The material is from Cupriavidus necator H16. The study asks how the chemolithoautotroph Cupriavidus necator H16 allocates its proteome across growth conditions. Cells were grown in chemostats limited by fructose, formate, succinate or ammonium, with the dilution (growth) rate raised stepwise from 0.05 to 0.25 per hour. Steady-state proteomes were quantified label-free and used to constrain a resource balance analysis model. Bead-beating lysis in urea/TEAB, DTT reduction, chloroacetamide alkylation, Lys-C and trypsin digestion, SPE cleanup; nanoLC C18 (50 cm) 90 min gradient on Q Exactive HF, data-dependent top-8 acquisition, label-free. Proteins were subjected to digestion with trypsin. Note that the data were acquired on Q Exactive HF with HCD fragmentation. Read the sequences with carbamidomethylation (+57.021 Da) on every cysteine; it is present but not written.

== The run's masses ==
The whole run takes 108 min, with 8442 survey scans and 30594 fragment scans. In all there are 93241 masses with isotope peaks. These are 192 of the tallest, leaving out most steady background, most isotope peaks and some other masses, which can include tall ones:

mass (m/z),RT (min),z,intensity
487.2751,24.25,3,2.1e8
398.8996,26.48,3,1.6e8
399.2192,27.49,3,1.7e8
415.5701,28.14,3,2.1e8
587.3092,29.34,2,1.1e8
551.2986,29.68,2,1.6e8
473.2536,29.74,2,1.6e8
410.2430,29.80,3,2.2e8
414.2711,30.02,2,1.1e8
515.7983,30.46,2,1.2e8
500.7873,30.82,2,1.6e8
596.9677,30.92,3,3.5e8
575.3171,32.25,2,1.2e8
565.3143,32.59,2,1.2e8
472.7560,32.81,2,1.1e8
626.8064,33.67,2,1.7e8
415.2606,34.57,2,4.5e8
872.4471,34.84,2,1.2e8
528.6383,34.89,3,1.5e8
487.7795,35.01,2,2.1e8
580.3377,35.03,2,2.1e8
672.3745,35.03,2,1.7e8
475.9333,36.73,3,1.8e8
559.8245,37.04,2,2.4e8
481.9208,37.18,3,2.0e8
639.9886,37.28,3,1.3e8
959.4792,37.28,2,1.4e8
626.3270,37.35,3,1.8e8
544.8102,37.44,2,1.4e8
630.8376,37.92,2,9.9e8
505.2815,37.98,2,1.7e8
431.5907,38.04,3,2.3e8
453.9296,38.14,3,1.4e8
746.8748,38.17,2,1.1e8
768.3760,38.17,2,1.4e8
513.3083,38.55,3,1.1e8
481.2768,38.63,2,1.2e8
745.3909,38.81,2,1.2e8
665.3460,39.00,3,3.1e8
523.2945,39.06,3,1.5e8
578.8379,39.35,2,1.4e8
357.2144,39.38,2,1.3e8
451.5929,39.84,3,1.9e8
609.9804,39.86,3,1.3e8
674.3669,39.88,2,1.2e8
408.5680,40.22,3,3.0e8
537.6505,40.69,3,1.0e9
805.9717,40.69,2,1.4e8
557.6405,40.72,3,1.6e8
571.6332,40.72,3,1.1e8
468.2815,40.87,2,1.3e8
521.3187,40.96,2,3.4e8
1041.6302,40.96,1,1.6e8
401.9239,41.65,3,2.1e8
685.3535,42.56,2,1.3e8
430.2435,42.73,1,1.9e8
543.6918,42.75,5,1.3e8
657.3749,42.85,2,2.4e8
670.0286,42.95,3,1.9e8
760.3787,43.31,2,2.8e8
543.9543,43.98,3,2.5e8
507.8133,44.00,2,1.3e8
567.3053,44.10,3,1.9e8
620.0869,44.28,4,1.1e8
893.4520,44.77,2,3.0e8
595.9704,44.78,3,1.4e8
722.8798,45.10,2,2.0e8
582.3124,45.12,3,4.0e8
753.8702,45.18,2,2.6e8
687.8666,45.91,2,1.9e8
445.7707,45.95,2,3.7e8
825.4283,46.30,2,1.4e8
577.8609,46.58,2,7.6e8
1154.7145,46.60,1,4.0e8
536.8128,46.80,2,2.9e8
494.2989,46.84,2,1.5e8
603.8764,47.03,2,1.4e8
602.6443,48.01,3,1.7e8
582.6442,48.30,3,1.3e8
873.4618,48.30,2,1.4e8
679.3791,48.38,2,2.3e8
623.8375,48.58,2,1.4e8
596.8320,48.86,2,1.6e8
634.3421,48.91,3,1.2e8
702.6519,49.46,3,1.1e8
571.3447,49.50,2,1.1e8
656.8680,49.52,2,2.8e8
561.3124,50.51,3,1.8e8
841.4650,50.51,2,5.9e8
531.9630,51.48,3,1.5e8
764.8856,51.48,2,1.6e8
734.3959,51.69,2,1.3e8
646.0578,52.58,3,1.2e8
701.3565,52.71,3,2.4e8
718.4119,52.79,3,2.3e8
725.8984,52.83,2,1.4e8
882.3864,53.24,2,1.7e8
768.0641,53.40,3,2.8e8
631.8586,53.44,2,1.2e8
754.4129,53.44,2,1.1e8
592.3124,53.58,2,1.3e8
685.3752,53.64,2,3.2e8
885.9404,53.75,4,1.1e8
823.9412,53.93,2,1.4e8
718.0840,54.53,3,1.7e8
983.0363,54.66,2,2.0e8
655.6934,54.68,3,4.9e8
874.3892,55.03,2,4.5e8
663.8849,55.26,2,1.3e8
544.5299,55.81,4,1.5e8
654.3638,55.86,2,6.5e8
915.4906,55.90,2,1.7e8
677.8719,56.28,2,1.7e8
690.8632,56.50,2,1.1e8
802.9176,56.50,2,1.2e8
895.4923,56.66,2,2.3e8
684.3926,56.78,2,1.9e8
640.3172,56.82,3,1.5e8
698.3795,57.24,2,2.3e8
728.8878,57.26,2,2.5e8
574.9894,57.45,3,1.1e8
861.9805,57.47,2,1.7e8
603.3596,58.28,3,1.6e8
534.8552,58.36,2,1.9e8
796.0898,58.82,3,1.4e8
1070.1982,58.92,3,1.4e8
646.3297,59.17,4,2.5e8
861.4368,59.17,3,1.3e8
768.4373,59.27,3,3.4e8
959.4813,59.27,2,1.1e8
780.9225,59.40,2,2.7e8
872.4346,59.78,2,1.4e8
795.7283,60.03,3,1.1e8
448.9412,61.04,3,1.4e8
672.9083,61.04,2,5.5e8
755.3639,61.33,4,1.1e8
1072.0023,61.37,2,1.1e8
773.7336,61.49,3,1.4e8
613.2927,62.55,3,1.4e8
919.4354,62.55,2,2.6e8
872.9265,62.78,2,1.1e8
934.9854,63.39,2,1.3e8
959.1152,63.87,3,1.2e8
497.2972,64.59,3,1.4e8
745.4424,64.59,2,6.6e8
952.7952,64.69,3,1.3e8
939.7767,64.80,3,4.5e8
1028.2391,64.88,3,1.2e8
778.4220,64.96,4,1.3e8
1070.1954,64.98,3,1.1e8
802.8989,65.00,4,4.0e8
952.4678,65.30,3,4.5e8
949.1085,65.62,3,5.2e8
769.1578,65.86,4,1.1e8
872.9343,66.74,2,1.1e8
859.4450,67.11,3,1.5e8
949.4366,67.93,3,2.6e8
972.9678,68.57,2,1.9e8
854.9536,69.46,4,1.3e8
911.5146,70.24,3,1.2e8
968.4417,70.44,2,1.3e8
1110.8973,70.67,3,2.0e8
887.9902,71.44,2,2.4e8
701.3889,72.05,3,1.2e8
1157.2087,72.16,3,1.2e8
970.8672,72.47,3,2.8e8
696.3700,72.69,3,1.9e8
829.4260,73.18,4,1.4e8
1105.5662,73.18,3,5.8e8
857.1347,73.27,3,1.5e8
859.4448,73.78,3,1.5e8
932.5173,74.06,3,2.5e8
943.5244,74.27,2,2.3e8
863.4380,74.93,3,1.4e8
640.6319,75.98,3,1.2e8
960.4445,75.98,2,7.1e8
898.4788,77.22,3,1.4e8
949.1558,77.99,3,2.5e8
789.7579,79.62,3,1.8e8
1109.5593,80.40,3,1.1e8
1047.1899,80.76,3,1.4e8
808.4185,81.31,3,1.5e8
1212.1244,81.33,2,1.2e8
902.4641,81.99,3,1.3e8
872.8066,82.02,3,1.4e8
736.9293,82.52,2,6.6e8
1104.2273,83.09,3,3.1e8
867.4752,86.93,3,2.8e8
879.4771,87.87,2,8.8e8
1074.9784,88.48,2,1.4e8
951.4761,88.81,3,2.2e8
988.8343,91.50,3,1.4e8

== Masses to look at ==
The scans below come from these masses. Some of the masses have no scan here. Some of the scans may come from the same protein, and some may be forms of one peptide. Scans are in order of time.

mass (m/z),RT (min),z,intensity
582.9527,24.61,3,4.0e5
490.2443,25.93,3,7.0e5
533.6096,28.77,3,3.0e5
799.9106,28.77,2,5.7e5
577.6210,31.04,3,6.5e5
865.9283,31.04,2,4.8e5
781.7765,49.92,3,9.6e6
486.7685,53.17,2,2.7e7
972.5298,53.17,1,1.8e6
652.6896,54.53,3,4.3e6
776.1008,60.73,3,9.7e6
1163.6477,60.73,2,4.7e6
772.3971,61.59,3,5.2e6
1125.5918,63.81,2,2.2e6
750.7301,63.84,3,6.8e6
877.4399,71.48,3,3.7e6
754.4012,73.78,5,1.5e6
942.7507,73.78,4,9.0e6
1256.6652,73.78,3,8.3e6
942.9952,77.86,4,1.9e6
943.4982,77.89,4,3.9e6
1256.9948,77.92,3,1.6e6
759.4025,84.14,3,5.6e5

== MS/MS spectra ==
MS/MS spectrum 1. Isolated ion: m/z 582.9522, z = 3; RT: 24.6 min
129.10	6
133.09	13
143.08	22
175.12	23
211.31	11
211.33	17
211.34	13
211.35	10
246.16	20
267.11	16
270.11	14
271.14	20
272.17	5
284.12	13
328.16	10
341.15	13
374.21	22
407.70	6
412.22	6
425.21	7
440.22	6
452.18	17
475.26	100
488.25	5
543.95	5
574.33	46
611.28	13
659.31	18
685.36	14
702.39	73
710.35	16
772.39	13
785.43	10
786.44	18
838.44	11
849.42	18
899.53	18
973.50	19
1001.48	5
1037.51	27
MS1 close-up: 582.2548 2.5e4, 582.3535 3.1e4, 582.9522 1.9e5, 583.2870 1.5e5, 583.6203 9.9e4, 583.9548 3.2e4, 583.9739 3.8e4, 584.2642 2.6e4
ID: AAQGPDAVSTM[Oxidation]QVTQAR [99%]
Assignments:
129.10	6	n/a
133.09	13	n/a
143.08	22	b2
175.12	23	y1
211.31	11	n/a
211.33	17	n/a
211.34	13	n/a
211.35	10	n/a
246.16	20	y2
267.11	16	n/a
270.11	14	GPD internal
271.14	20	b3
272.17	5	n/a
284.12	13	PDA internal
328.16	10	b4
341.15	13	GPDA internal
374.21	22	y3
407.70	6	n/a
412.22	6	n/a
425.21	7	b5
440.22	6	n/a
452.18	17	n/a
475.26	100	y4
488.25	5	n/a
543.95	5	n/a
574.33	46	y5
611.28	13	b7
659.31	18	n/a
685.36	14	y6-NH3
702.39	73	y6
710.35	16	b8
772.39	13	n/a
785.43	10	y7-CH4SO
786.44	18	n/a
838.44	11	n/a
849.42	18	y7
899.53	18	n/a
973.50	19	y9-CH4SO
1001.48	5	n/a
1037.51	27	y9

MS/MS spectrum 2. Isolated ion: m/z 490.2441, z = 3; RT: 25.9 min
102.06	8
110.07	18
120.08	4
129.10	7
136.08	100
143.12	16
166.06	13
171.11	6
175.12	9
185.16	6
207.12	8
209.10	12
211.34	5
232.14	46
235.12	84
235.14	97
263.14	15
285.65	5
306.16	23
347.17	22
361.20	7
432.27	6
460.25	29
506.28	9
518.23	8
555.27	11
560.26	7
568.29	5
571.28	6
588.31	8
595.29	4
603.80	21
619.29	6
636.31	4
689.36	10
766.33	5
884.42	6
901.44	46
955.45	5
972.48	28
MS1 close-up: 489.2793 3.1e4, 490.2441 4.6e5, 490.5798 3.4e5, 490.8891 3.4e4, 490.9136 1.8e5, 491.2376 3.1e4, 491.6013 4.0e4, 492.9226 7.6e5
ID: YVPHAPDTQLDGR [99%]
Assignments:
102.06	8	n/a
110.07	18	immonium H
120.08	4	n/a
129.10	7	n/a
136.08	100	immonium Y
143.12	16	n/a
166.06	13	n/a
171.11	6	n/a
175.12	9	y1
185.16	6	n/a
207.12	8	PH-CO internal
209.10	12	HA internal
211.34	5	n/a
232.14	46	y2
235.12	84	PH internal
235.14	97	a2
263.14	15	b2
285.65	5	y5-H2O^2+
306.16	23	PHA internal
347.17	22	y3
361.20	7	n/a
432.27	6	n/a
460.25	29	y4
506.28	9	n/a
518.23	8	PHAPD internal
555.27	11	y10^2+
560.26	7	n/a
568.29	5	b5
571.28	6	y5-NH3
588.31	8	y5
595.29	4	y11-NH3^2+
603.80	21	y11^2+
619.29	6	b11^2+
636.31	4	n/a
689.36	10	y6
766.33	5	n/a
884.42	6	y8-NH3
901.44	46	y8
955.45	5	y9-NH3
972.48	28	y9

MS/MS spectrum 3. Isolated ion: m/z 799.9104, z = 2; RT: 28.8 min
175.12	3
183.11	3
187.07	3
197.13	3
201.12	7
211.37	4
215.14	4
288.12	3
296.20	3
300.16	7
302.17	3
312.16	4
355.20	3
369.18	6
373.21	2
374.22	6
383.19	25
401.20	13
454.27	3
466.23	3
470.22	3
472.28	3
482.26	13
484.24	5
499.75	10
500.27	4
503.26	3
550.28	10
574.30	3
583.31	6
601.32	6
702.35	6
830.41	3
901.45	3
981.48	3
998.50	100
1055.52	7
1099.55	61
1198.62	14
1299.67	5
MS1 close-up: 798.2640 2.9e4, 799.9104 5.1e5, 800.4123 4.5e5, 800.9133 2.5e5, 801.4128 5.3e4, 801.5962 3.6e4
ID: ADLTVTPAQQAEAQR [99%]
Assignments:
175.12	3	y1
183.11	3	TV-H2O internal
187.07	3	b2
197.13	3	LT-H2O internal
201.12	7	TV internal
211.37	4	n/a
215.14	4	LT internal
288.12	3	n/a
296.20	3	n/a
300.16	7	b3
302.17	3	TVT internal
312.16	4	n/a
355.20	3	n/a
369.18	6	n/a
373.21	2	a4
374.22	6	y3
383.19	25	b4-H2O
401.20	13	b4
454.27	3	n/a
466.23	3	n/a
470.22	3	n/a
472.28	3	a5
482.26	13	b5-H2O
484.24	5	n/a
499.75	10	y9^2+
500.27	4	b5
503.26	3	y4
550.28	10	y10^2+
574.30	3	y5
583.31	6	b6-H2O
601.32	6	b6
702.35	6	y6
830.41	3	y7
901.45	3	y8
981.48	3	y9-NH3
998.50	100	y9
1055.52	7	n/a
1099.55	61	y10
1198.62	14	y11
1299.67	5	y12

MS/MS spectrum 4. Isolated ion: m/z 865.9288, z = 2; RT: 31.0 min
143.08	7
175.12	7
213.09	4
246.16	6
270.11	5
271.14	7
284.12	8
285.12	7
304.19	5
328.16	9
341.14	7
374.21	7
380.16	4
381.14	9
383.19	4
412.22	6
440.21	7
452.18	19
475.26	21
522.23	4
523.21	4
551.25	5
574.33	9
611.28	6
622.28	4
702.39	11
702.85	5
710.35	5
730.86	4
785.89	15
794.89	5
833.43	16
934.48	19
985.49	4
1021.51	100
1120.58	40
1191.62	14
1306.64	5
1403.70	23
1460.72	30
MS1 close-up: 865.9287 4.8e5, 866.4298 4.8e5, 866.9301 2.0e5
Relative to scan 1, the neutral mass is about 15.99 Da lighter. The peaks in common include that scan's b7, b8, y1, y2, y3, y4, y5 and y6. Moved by the same mass: that scan's y7 to 833.43, y9 to 1021.51.
ID: AAQGPDAVSTMQVTQAR [99%]
Assignments:
143.08	7	b2
175.12	7	y1
213.09	4	PD internal
246.16	6	y2
270.11	5	GPD internal
271.14	7	b3
284.12	8	PDA internal
285.12	7	n/a
304.19	5	n/a
328.16	9	b4
341.14	7	GPDA internal
374.21	7	y3
380.16	4	n/a
381.14	9	n/a
383.19	4	PDAV internal
412.22	6	n/a
440.21	7	n/a
452.18	19	n/a
475.26	21	y4
522.23	4	b6-H2O
523.21	4	b6-NH3
551.25	5	n/a
574.33	9	y5
611.28	6	b7
622.28	4	n/a
702.39	11	y6
702.85	5	n/a
710.35	5	b8
730.86	4	y14^2+
785.89	15	y15-H2O^2+
794.89	5	y15^2+
833.43	16	y7
934.48	19	y8
985.49	4	n/a
1021.51	100	y9
1120.58	40	y10
1191.62	14	y11
1306.64	5	y12
1403.70	23	y13
1460.72	30	y14

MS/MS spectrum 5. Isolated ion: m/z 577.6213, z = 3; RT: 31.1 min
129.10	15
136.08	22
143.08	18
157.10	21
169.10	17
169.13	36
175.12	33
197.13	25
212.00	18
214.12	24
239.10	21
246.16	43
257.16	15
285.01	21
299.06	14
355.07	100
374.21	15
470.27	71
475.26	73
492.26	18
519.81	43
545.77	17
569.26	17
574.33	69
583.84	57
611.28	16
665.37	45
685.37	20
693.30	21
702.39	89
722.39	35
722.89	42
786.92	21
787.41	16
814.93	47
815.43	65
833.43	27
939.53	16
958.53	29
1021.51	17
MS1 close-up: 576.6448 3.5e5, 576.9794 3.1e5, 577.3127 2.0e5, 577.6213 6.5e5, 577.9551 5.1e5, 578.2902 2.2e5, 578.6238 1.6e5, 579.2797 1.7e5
Same neutral mass as scan 4, at another charge and at about the same time. Recurring here: scan 4's y1, y2, y3, y4, y5, y6, y7 and y9.
ID: AAQGPDAVSTMQVTQAR [99%]
Assignments:
129.10	15	n/a
136.08	22	n/a
143.08	18	b2
157.10	21	n/a
169.10	17	n/a
169.13	36	n/a
175.12	33	y1
197.13	25	n/a
212.00	18	n/a
214.12	24	n/a
239.10	21	n/a
246.16	43	y2
257.16	15	n/a
285.01	21	n/a
299.06	14	n/a
355.07	100	n/a
374.21	15	y3
470.27	71	n/a
475.26	73	y4
492.26	18	n/a
519.81	43	n/a
545.77	17	n/a
569.26	17	n/a
574.33	69	y5
583.84	57	n/a
611.28	16	b7
665.37	45	n/a
685.37	20	y6-NH3
693.30	21	n/a
702.39	89	y6
722.39	35	n/a
722.89	42	n/a
786.92	21	n/a
787.41	16	n/a
814.93	47	n/a
815.43	65	n/a
833.43	27	y7
939.53	16	n/a
958.53	29	n/a
1021.51	17	y9

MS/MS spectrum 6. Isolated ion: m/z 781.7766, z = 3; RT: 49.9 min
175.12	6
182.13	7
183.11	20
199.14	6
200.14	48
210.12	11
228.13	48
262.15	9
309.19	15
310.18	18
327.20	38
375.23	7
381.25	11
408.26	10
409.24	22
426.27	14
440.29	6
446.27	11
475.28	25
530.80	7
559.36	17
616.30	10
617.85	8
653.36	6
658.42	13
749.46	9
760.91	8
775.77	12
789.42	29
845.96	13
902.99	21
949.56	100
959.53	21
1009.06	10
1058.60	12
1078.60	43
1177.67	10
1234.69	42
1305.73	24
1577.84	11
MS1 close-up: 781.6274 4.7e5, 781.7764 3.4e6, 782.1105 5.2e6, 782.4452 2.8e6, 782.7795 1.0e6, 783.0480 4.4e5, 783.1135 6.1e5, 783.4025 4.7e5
ID: QVVVLNLGSQAGVEPGHVLALSR [99%]
Assignments:
175.12	6	y1
182.13	7	n/a
183.11	20	n/a
199.14	6	VV internal
200.14	48	a2
210.12	11	b2-H2O
228.13	48	b2
262.15	9	y2
309.19	15	b3-H2O
310.18	18	b3-NH3
327.20	38	b3
375.23	7	y3
381.25	11	n/a
408.26	10	b4-H2O
409.24	22	b4-NH3
426.27	14	b4
440.29	6	VLNL internal
446.27	11	y4
475.28	25	y9^2+
530.80	7	y10-H2O^2+
559.36	17	y5
616.30	10	n/a
617.85	8	y12^2+
653.36	6	y13^2+
658.42	13	y6
749.46	9	b7-NH3
760.91	8	y15^2+
775.77	12	precursor-H2O^3+
789.42	29	y16^2+
845.96	13	y17^2+
902.99	21	y18^2+
949.56	100	y9
959.53	21	y19^2+
1009.06	10	y20^2+
1058.60	12	y21^2+
1078.60	43	y10
1177.67	10	y11
1234.69	42	y12
1305.73	24	y13
1577.84	11	y16

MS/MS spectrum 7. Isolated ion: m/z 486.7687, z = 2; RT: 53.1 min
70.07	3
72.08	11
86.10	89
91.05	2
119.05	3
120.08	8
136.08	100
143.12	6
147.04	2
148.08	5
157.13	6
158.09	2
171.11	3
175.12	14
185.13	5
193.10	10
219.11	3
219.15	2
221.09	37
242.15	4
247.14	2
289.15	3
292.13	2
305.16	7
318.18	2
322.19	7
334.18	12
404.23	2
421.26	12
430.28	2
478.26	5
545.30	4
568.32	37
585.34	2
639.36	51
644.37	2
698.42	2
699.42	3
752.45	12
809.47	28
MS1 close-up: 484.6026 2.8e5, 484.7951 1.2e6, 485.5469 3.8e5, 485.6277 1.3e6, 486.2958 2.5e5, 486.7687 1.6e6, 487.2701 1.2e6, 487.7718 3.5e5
ID: YGLAFVFR [99%]
Assignments:
70.07	3	n/a
72.08	11	immonium V
86.10	89	immonium L/I
91.05	2	n/a
119.05	3	n/a
120.08	8	immonium F
136.08	100	immonium Y
143.12	6	GL-CO internal
147.04	2	n/a
148.08	5	n/a
157.13	6	LA-CO internal
158.09	2	y1-NH3
171.11	3	GL internal
175.12	14	y1
185.13	5	LA internal
193.10	10	a2
219.11	3	AF internal
219.15	2	FV-CO internal
221.09	37	b2
242.15	4	GLA internal
247.14	2	FV internal
289.15	3	n/a
292.13	2	n/a
305.16	7	y2-NH3
318.18	2	AFV internal
322.19	7	y2
334.18	12	b3
404.23	2	y3-NH3
421.26	12	y3
430.28	2	n/a
478.26	5	precursor-NH3^2+
545.30	4	n/a
568.32	37	y4
585.34	2	n/a
639.36	51	y5
644.37	2	n/a
698.42	2	n/a
699.42	3	n/a
752.45	12	y6
809.47	28	y7
Probable second peptide in the scan: SREVLLLVDALAR (3+), giving 430.28 [y4], 545.30 [y5], 585.34 [b5], 644.37 [y6], 698.42 [b6]

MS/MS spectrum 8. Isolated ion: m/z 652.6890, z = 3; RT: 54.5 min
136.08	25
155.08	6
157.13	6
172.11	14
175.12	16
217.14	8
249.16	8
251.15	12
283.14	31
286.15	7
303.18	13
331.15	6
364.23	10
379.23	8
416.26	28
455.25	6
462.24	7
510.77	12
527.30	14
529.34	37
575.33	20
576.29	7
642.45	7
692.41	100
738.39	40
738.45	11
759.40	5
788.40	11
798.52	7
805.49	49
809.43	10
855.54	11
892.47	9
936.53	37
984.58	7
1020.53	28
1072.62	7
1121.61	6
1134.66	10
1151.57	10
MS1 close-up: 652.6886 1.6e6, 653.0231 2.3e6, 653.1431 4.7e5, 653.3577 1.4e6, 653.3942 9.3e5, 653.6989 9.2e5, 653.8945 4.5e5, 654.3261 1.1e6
ID: NPHLIYPGQMLYLIQR [99%]
Assignments:
136.08	25	immonium Y
155.08	6	PG internal
157.13	6	n/a
172.11	14	n/a
175.12	16	y1
217.14	8	n/a
249.16	8	n/a
251.15	12	HL internal
283.14	31	PGQ internal
286.15	7	y2-NH3
303.18	13	y2
331.15	6	b3-H2O
364.23	10	HLI internal
379.23	8	n/a
416.26	28	y3
455.25	6	n/a
462.24	7	b4
510.77	12	b9^2+
527.30	14	HLIY internal
529.34	37	y4
575.33	20	b5
576.29	7	b10^2+
642.45	7	n/a
692.41	100	y5
738.39	40	b6
738.45	11	n/a
759.40	5	n/a
788.40	11	n/a
798.52	7	n/a
805.49	49	y6
809.43	10	n/a
855.54	11	n/a
892.47	9	b8
936.53	37	y7
984.58	7	n/a
1020.53	28	b9
1072.62	7	n/a
1121.61	6	y9
1134.66	10	n/a
1151.57	10	b10

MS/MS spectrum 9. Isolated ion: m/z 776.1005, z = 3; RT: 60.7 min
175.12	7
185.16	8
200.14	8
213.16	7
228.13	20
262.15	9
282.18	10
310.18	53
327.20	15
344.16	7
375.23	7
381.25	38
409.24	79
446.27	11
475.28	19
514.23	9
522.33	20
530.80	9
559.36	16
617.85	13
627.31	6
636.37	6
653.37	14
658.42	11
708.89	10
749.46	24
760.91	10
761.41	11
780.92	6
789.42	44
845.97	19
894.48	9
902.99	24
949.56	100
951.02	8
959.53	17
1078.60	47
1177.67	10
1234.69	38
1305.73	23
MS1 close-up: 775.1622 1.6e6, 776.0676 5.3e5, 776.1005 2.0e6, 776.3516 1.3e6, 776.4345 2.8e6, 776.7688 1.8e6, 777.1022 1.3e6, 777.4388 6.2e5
Relative to scan 6, the neutral mass is about 17.03 Da lighter. The peaks in common include scan 6's y12^2+, y13, y13^2+, y15^2+, y16^2+, y17^2+, y18^2+ and y19^2+. Moved by the same mass: scan 6's b3 to 310.18, b4 to 409.24.
ID: [Gln->pyro-Glu]-QVVVLNLGSQAGVEPGHVLALSR [99%]
Assignments:
175.12	7	y1
185.16	8	VL-CO internal
200.14	8	LN-CO internal
213.16	7	VL internal
228.13	20	LN internal
262.15	9	y2
282.18	10	a3
310.18	53	b3
327.20	15	VLN internal
344.16	7	GSQA internal
375.23	7	y3
381.25	38	a4
409.24	79	b4
446.27	11	y4
475.28	19	y9^2+
514.23	9	n/a
522.33	20	b5
530.80	9	y10-H2O^2+
559.36	16	y5
617.85	13	y12^2+
627.31	6	n/a
636.37	6	b6
653.37	14	y13^2+
658.42	11	y6
708.89	10	y14-NH3^2+
749.46	24	b7
760.91	10	y15^2+
761.41	11	y15^2+ 13C
780.92	6	y16-NH3^2+
789.42	44	y16^2+
845.97	19	y17^2+
894.48	9	y18-NH3^2+
902.99	24	y18^2+
949.56	100	y9
951.02	8	y19-NH3^2+
959.53	17	y19^2+
1078.60	47	y10
1177.67	10	y11
1234.69	38	y12
1305.73	23	y13

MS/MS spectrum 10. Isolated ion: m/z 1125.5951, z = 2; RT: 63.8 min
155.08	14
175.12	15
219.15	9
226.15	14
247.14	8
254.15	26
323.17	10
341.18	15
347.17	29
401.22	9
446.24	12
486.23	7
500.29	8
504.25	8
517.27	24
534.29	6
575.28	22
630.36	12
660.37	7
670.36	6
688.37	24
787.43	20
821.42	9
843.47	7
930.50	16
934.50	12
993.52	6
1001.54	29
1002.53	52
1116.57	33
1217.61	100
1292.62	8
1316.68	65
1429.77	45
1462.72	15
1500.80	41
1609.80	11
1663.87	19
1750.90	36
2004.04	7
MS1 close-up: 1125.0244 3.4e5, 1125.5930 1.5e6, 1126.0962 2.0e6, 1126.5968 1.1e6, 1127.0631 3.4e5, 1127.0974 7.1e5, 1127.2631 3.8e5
ID: VFPGVSYALVTDASNVIAVGDR [99%]
Assignments:
155.08	14	PG internal
175.12	15	y1
219.15	9	a2
226.15	14	n/a
247.14	8	b2
254.15	26	PGV internal
323.17	10	n/a
341.18	15	PGVS internal
347.17	29	y3
401.22	9	b4
446.24	12	y4
486.23	7	n/a
500.29	8	b5
504.25	8	PGVSY internal
517.27	24	y5
534.29	6	n/a
575.28	22	PGVSYA internal
630.36	12	y6
660.37	7	n/a
670.36	6	n/a
688.37	24	n/a
787.43	20	n/a
821.42	9	b8
843.47	7	y8
930.50	16	y9
934.50	12	b9
993.52	6	y20-H2O^2+
1001.54	29	y10
1002.53	52	y20^2+
1116.57	33	y11
1217.61	100	y12
1292.62	8	n/a
1316.68	65	y13
1429.77	45	y14
1462.72	15	n/a
1500.80	41	y15
1609.80	11	n/a
1663.87	19	y16
1750.90	36	y17
2004.04	7	y20

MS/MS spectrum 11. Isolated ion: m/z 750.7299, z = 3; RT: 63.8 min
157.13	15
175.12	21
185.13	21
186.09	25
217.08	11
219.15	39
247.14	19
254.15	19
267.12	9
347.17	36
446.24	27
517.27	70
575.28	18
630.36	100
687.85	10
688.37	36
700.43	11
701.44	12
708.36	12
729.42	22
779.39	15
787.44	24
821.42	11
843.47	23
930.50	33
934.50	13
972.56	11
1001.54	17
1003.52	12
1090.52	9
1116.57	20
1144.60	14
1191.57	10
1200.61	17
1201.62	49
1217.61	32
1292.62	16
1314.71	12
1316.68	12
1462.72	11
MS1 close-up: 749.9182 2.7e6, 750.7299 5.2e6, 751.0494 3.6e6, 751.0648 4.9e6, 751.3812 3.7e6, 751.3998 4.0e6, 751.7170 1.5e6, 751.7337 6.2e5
The same neutral mass as scan 10, in a different charge state and at about the same time. The peaks in common include scan 10's y5, y6, y8, y9, y10, y11, y12 and y13.
ID: VFPGVSYALVTDASNVIAVGDR [99%]
Assignments:
157.13	15	AL-CO internal
175.12	21	y1
185.13	21	AL internal
186.09	25	n/a
217.08	11	TD internal
219.15	39	a2
247.14	19	b2
254.15	19	PGV internal
267.12	9	n/a
347.17	36	y3
446.24	27	y4
517.27	70	y5
575.28	18	PGVSYA internal
630.36	100	y6
687.85	10	n/a
688.37	36	n/a
700.43	11	n/a
701.44	12	n/a
708.36	12	n/a
729.42	22	y7
779.39	15	n/a
787.44	24	n/a
821.42	11	b8
843.47	23	y8
930.50	33	y9
934.50	13	b9
972.56	11	n/a
1001.54	17	y10
1003.52	12	n/a
1090.52	9	n/a
1116.57	20	y11
1144.60	14	n/a
1191.57	10	n/a
1200.61	17	n/a
1201.62	49	n/a
1217.61	32	y12
1292.62	16	n/a
1314.71	12	n/a
1316.68	12	y13
1462.72	11	n/a

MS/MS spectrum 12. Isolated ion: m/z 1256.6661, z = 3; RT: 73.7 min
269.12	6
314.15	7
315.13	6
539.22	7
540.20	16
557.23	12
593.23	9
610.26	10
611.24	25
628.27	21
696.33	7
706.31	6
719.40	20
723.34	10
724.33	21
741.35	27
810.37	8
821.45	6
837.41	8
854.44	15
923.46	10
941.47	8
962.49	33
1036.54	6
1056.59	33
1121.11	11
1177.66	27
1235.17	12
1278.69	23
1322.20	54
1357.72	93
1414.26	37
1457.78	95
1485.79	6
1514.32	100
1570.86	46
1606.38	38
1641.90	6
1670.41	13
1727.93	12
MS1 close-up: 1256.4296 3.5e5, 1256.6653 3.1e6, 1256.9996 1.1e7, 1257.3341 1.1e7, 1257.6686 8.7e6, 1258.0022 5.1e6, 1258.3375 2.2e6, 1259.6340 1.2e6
ID: GNAADGAAILSIASSDIEPFLIRPLVVDQDTLATSAR [99%]
Assignments:
269.12	6	n/a
314.15	7	b4
315.13	6	AADG internal
539.22	7	b7-H2O
540.20	16	b7-NH3
557.23	12	b7
593.23	9	n/a
610.26	10	b8-H2O
611.24	25	b8-NH3
628.27	21	b8
696.33	7	n/a
706.31	6	n/a
719.40	20	y7
723.34	10	b9-H2O
724.33	21	b9-NH3
741.35	27	b9
810.37	8	n/a
821.45	6	y15^2+
837.41	8	b10-NH3
854.44	15	b10
923.46	10	b11-H2O
941.47	8	b11
962.49	33	y9
1036.54	6	b12-H2O
1056.59	33	y19^2+
1121.11	11	y20^2+
1177.66	27	y21^2+
1235.17	12	y22^2+
1278.69	23	y23^2+
1322.20	54	y24^2+
1357.72	93	y25^2+
1414.26	37	y26^2+
1457.78	95	y27^2+
1485.79	6	y14
1514.32	100	y28^2+
1570.86	46	y29^2+
1606.38	38	y30^2+
1641.90	6	y15
1670.41	13	y32^2+
1727.93	12	y33^2+

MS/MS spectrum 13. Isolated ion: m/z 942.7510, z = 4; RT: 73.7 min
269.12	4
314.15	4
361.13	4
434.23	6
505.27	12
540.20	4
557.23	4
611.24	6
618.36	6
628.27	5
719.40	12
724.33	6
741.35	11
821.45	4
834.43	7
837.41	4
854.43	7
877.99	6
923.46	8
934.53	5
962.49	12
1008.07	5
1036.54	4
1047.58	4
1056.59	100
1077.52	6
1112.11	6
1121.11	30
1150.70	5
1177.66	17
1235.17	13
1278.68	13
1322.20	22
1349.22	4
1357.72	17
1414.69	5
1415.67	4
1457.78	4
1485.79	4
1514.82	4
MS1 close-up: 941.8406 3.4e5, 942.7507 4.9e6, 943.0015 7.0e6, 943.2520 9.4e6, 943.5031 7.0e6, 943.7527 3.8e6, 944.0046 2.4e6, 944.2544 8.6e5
Same neutral mass as scan 12, in a different charge state and at about the same time. The peaks in common include scan 12's y19^2+, y20^2+, y21^2+, y22^2+, y23^2+, y24^2+, y25^2+ and y27^2+.
ID: GNAADGAAILSIASSDIEPFLIRPLVVDQDTLATSAR [99%]
Assignments:
269.12	4	n/a
314.15	4	b4
361.13	4	ASSD internal
434.23	6	y4
505.27	12	y5
540.20	4	b7-NH3
557.23	4	b7
611.24	6	b8-NH3
618.36	6	y6
628.27	5	b8
719.40	12	y7
724.33	6	b9-NH3
741.35	11	b9
821.45	4	y15^2+
834.43	7	y8
837.41	4	b10-NH3
854.43	7	b10
877.99	6	y16^2+
923.46	8	b11-H2O
934.53	5	y17^2+
962.49	12	y9
1008.07	5	y18^2+
1036.54	4	b12-H2O
1047.58	4	y29^3+
1056.59	100	y19^2+
1077.52	6	y10
1112.11	6	y20-H2O^2+
1121.11	30	y20^2+
1150.70	5	n/a
1177.66	17	y21^2+
1235.17	13	y22^2+
1278.68	13	y23^2+
1322.20	22	y24^2+
1349.22	4	y25-NH3^2+
1357.72	17	y25^2+
1414.69	5	b16
1415.67	4	n/a
1457.78	4	y27^2+
1485.79	4	y14
1514.82	4	n/a

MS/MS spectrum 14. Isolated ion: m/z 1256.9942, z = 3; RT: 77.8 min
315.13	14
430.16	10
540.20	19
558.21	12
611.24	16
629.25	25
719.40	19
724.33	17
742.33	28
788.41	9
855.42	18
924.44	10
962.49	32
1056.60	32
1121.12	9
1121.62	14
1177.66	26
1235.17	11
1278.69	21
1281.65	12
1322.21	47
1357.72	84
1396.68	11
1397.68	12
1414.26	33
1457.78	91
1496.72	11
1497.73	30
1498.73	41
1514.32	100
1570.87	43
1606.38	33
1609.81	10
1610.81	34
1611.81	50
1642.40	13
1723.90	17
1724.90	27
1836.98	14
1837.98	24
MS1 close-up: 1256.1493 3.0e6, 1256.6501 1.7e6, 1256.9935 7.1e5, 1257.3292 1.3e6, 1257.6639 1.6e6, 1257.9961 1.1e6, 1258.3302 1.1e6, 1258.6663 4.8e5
Against scan 12, this peptide measures about 0.98 Da heavier. Shared peaks include scan 12's y23^2+, y24^2+, y25^2+, y26^2+, y27^2+, y28^2+, y29^2+ and y30^2+. Shifted by that mass: that scan's b4 to 315.13, b7 to 558.21, b8 to 629.25, b9 to 742.33, b10 to 855.42.
ID: GN[Deamidated]AADGAAILSIASSDIEPFLIRPLVVDQDTLATSAR [85%]; else another sequence or form [15%]
Assignments:
315.13	14	b4
430.16	10	b5
540.20	19	b7-H2O
558.21	12	b7
611.24	16	b8-H2O
629.25	25	b8
719.40	19	y7
724.33	17	b9-H2O
742.33	28	b9
788.41	9	n/a
855.42	18	b10
924.44	10	b11-H2O
962.49	32	y9
1056.60	32	y19^2+
1121.12	9	y20^2+
1121.62	14	y20^2+ 13C
1177.66	26	y21^2+
1235.17	11	y22^2+
1278.69	21	y23^2+
1281.65	12	n/a
1322.21	47	y24^2+
1357.72	84	y25^2+
1396.68	11	n/a
1397.68	12	n/a
1414.26	33	y26^2+
1457.78	91	y27^2+
1496.72	11	n/a
1497.73	30	n/a
1498.73	41	n/a
1514.32	100	y28^2+
1570.87	43	y29^2+
1606.38	33	y30^2+
1609.81	10	n/a
1610.81	34	n/a
1611.81	50	n/a
1642.40	13	n/a
1723.90	17	n/a
1724.90	27	n/a
1836.98	14	n/a
1837.98	24	n/a

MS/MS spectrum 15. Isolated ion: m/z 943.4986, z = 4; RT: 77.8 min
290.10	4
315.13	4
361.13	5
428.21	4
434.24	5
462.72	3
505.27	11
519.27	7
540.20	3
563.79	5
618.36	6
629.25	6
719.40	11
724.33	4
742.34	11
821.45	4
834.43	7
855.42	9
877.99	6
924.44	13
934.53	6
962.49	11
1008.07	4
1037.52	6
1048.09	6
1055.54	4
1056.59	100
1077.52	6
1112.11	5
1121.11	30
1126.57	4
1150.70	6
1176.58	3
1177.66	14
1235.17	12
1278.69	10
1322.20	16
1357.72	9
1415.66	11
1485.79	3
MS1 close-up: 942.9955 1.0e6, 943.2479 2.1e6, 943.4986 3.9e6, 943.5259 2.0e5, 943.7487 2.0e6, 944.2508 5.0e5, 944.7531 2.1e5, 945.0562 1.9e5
ID: GN[Deamidated]AADGAAILSIASSDIEPFLIRPLVVDQDTLATSAR isolated at M+2 [90%]
Assignments:
290.10	4	SSD internal
315.13	4	b4
361.13	5	ASSD internal
428.21	4	n/a
434.24	5	y4
462.72	3	n/a
505.27	11	y5
519.27	7	n/a
540.20	3	b7-H2O
563.79	5	n/a
618.36	6	y6
629.25	6	b8
719.40	11	y7
724.33	4	b9-H2O
742.34	11	b9
821.45	4	y15^2+
834.43	7	y8
855.42	9	b10
877.99	6	y16^2+
924.44	13	b11-H2O
934.53	6	y17^2+
962.49	11	y9
1008.07	4	y18^2+
1037.52	6	b12-H2O
1048.09	6	y19-NH3^2+
1055.54	4	b12
1056.59	100	y19^2+
1077.52	6	y10
1112.11	5	y20-H2O^2+
1121.11	30	y20^2+
1126.57	4	b13
1150.70	6	n/a
1176.58	3	y11
1177.66	14	y21^2+
1235.17	12	y22^2+
1278.69	10	y23^2+
1322.20	16	y24^2+
1357.72	9	y25^2+
1415.66	11	b16
1485.79	3	y14

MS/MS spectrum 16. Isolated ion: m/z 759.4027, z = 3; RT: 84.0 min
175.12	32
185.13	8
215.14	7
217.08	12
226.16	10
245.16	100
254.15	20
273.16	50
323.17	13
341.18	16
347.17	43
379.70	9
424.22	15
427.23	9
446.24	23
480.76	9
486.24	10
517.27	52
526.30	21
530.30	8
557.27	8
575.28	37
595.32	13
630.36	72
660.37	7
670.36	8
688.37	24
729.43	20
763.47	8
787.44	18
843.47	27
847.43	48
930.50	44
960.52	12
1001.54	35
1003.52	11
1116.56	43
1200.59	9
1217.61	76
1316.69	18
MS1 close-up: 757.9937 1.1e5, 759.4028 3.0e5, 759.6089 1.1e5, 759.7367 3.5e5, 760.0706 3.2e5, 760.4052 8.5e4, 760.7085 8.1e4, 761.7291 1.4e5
Compared with scan 10, this peptide measures about 26.01 Da heavier. Recurring here: scan 10's y5, y6, y8, y9, y10, y11, y12 and y13. Shifted by that mass: that scan's b2 to 273.16, b4 to 427.23, b5 to 526.30, b8 to 847.43, b9 to 960.52.
ID: [Delta:H(2)C(2)]-VFPGVSYALVTDASNVIAVGDR [70%]; else another sequence or form [30%]
Assignments:
175.12	32	y1
185.13	8	AL internal
215.14	7	n/a
217.08	12	TD internal
226.16	10	n/a
245.16	100	a2
254.15	20	PGV internal
273.16	50	b2
323.17	13	n/a
341.18	16	PGVS internal
347.17	43	y3
379.70	9	n/a
424.22	15	n/a
427.23	9	b4
446.24	23	y4
480.76	9	n/a
486.24	10	n/a
517.27	52	y5
526.30	21	b5
530.30	8	n/a
557.27	8	n/a
575.28	37	PGVSYA internal
595.32	13	b6-H2O
630.36	72	y6
660.37	7	n/a
670.36	8	n/a
688.37	24	n/a
729.43	20	y7
763.47	8	n/a
787.44	18	n/a
843.47	27	y8
847.43	48	b8
930.50	44	y9
960.52	12	b9
1001.54	35	y10
1003.52	11	n/a
1116.56	43	y11
1200.59	9	y12-NH3
1217.61	76	y12
1316.69	18	y13

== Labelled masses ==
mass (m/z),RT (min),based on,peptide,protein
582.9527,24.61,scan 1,AAQGPDAVSTM[Oxidation]QVTQAR,LysM peptidoglycan-binding domain-containing protein (Q0K5G4)
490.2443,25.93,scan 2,YVPHAPDTQLDGR,LysM peptidoglycan-binding domain-containing protein (Q0K5G4)
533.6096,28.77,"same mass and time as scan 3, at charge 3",ADLTVTPAQQAEAQR,LysM peptidoglycan-binding domain-containing protein (Q0K5G4)
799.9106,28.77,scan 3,ADLTVTPAQQAEAQR,LysM peptidoglycan-binding domain-containing protein (Q0K5G4)
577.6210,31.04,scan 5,AAQGPDAVSTMQVTQAR,LysM peptidoglycan-binding domain-containing protein (Q0K5G4)
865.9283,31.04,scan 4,AAQGPDAVSTMQVTQAR,LysM peptidoglycan-binding domain-containing protein (Q0K5G4)
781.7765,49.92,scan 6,QVVVLNLGSQAGVEPGHVLALSR,LysM peptidoglycan-binding domain-containing protein (Q0K5G4)
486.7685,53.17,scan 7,YGLAFVFR,LysM peptidoglycan-binding domain-containing protein (Q0K5G4)
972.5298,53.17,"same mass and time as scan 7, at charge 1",YGLAFVFR,LysM peptidoglycan-binding domain-containing protein (Q0K5G4)
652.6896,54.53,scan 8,NPHLIYPGQMLYLIQR,LysM peptidoglycan-binding domain-containing protein (Q0K5G4)
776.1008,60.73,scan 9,[Gln->pyro-Glu]-QVVVLNLGSQAGVEPGHVLALSR,LysM peptidoglycan-binding domain-containing protein (Q0K5G4)
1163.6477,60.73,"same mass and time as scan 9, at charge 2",[Gln->pyro-Glu]-QVVVLNLGSQAGVEPGHVLALSR,LysM peptidoglycan-binding domain-containing protein (Q0K5G4)
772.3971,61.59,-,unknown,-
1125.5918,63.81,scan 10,VFPGVSYALVTDASNVIAVGDR,LysM peptidoglycan-binding domain-containing protein (Q0K5G4)
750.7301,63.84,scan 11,VFPGVSYALVTDASNVIAVGDR,LysM peptidoglycan-binding domain-containing protein (Q0K5G4)
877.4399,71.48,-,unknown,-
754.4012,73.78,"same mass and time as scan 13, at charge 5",GNAADGAAILSIASSDIEPFLIRPLVVDQDTLATSAR,LysM peptidoglycan-binding domain-containing protein (Q0K5G4)
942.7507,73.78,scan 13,GNAADGAAILSIASSDIEPFLIRPLVVDQDTLATSAR,LysM peptidoglycan-binding domain-containing protein (Q0K5G4)
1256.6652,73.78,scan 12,GNAADGAAILSIASSDIEPFLIRPLVVDQDTLATSAR,LysM peptidoglycan-binding domain-containing protein (Q0K5G4)
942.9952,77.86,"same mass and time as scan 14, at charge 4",GN[Deamidated]AADGAAILSIASSDIEPFLIRPLVVDQDTLATSAR,LysM peptidoglycan-binding domain-containing protein (Q0K5G4)
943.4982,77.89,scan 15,GN[Deamidated]AADGAAILSIASSDIEPFLIRPLVVDQDTLATSAR isolated at M+2,LysM peptidoglycan-binding domain-containing protein (Q0K5G4)
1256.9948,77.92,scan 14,GN[Deamidated]AADGAAILSIASSDIEPFLIRPLVVDQDTLATSAR,LysM peptidoglycan-binding domain-containing protein (Q0K5G4)
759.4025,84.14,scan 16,[Delta:H(2)C(2)]-VFPGVSYALVTDASNVIAVGDR (uncertain),"LysM peptidoglycan-binding domain-containing protein (Q0K5G4), if the peptide is right"

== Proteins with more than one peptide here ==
- Scans 1, 2, 3, 4, 5, 6, 7, 8, 9, 10, 11, 12, 13, 14 and 15: 8 peptides of LysM peptidoglycan-binding domain-containing protein (H16_A3701, Q0K5G4). These scans cover residues 44-58, 112-127, 151-187, 252-268, 288-300, 315-337 and 359-388 of its 393 residues. Scan 16 may belong here too.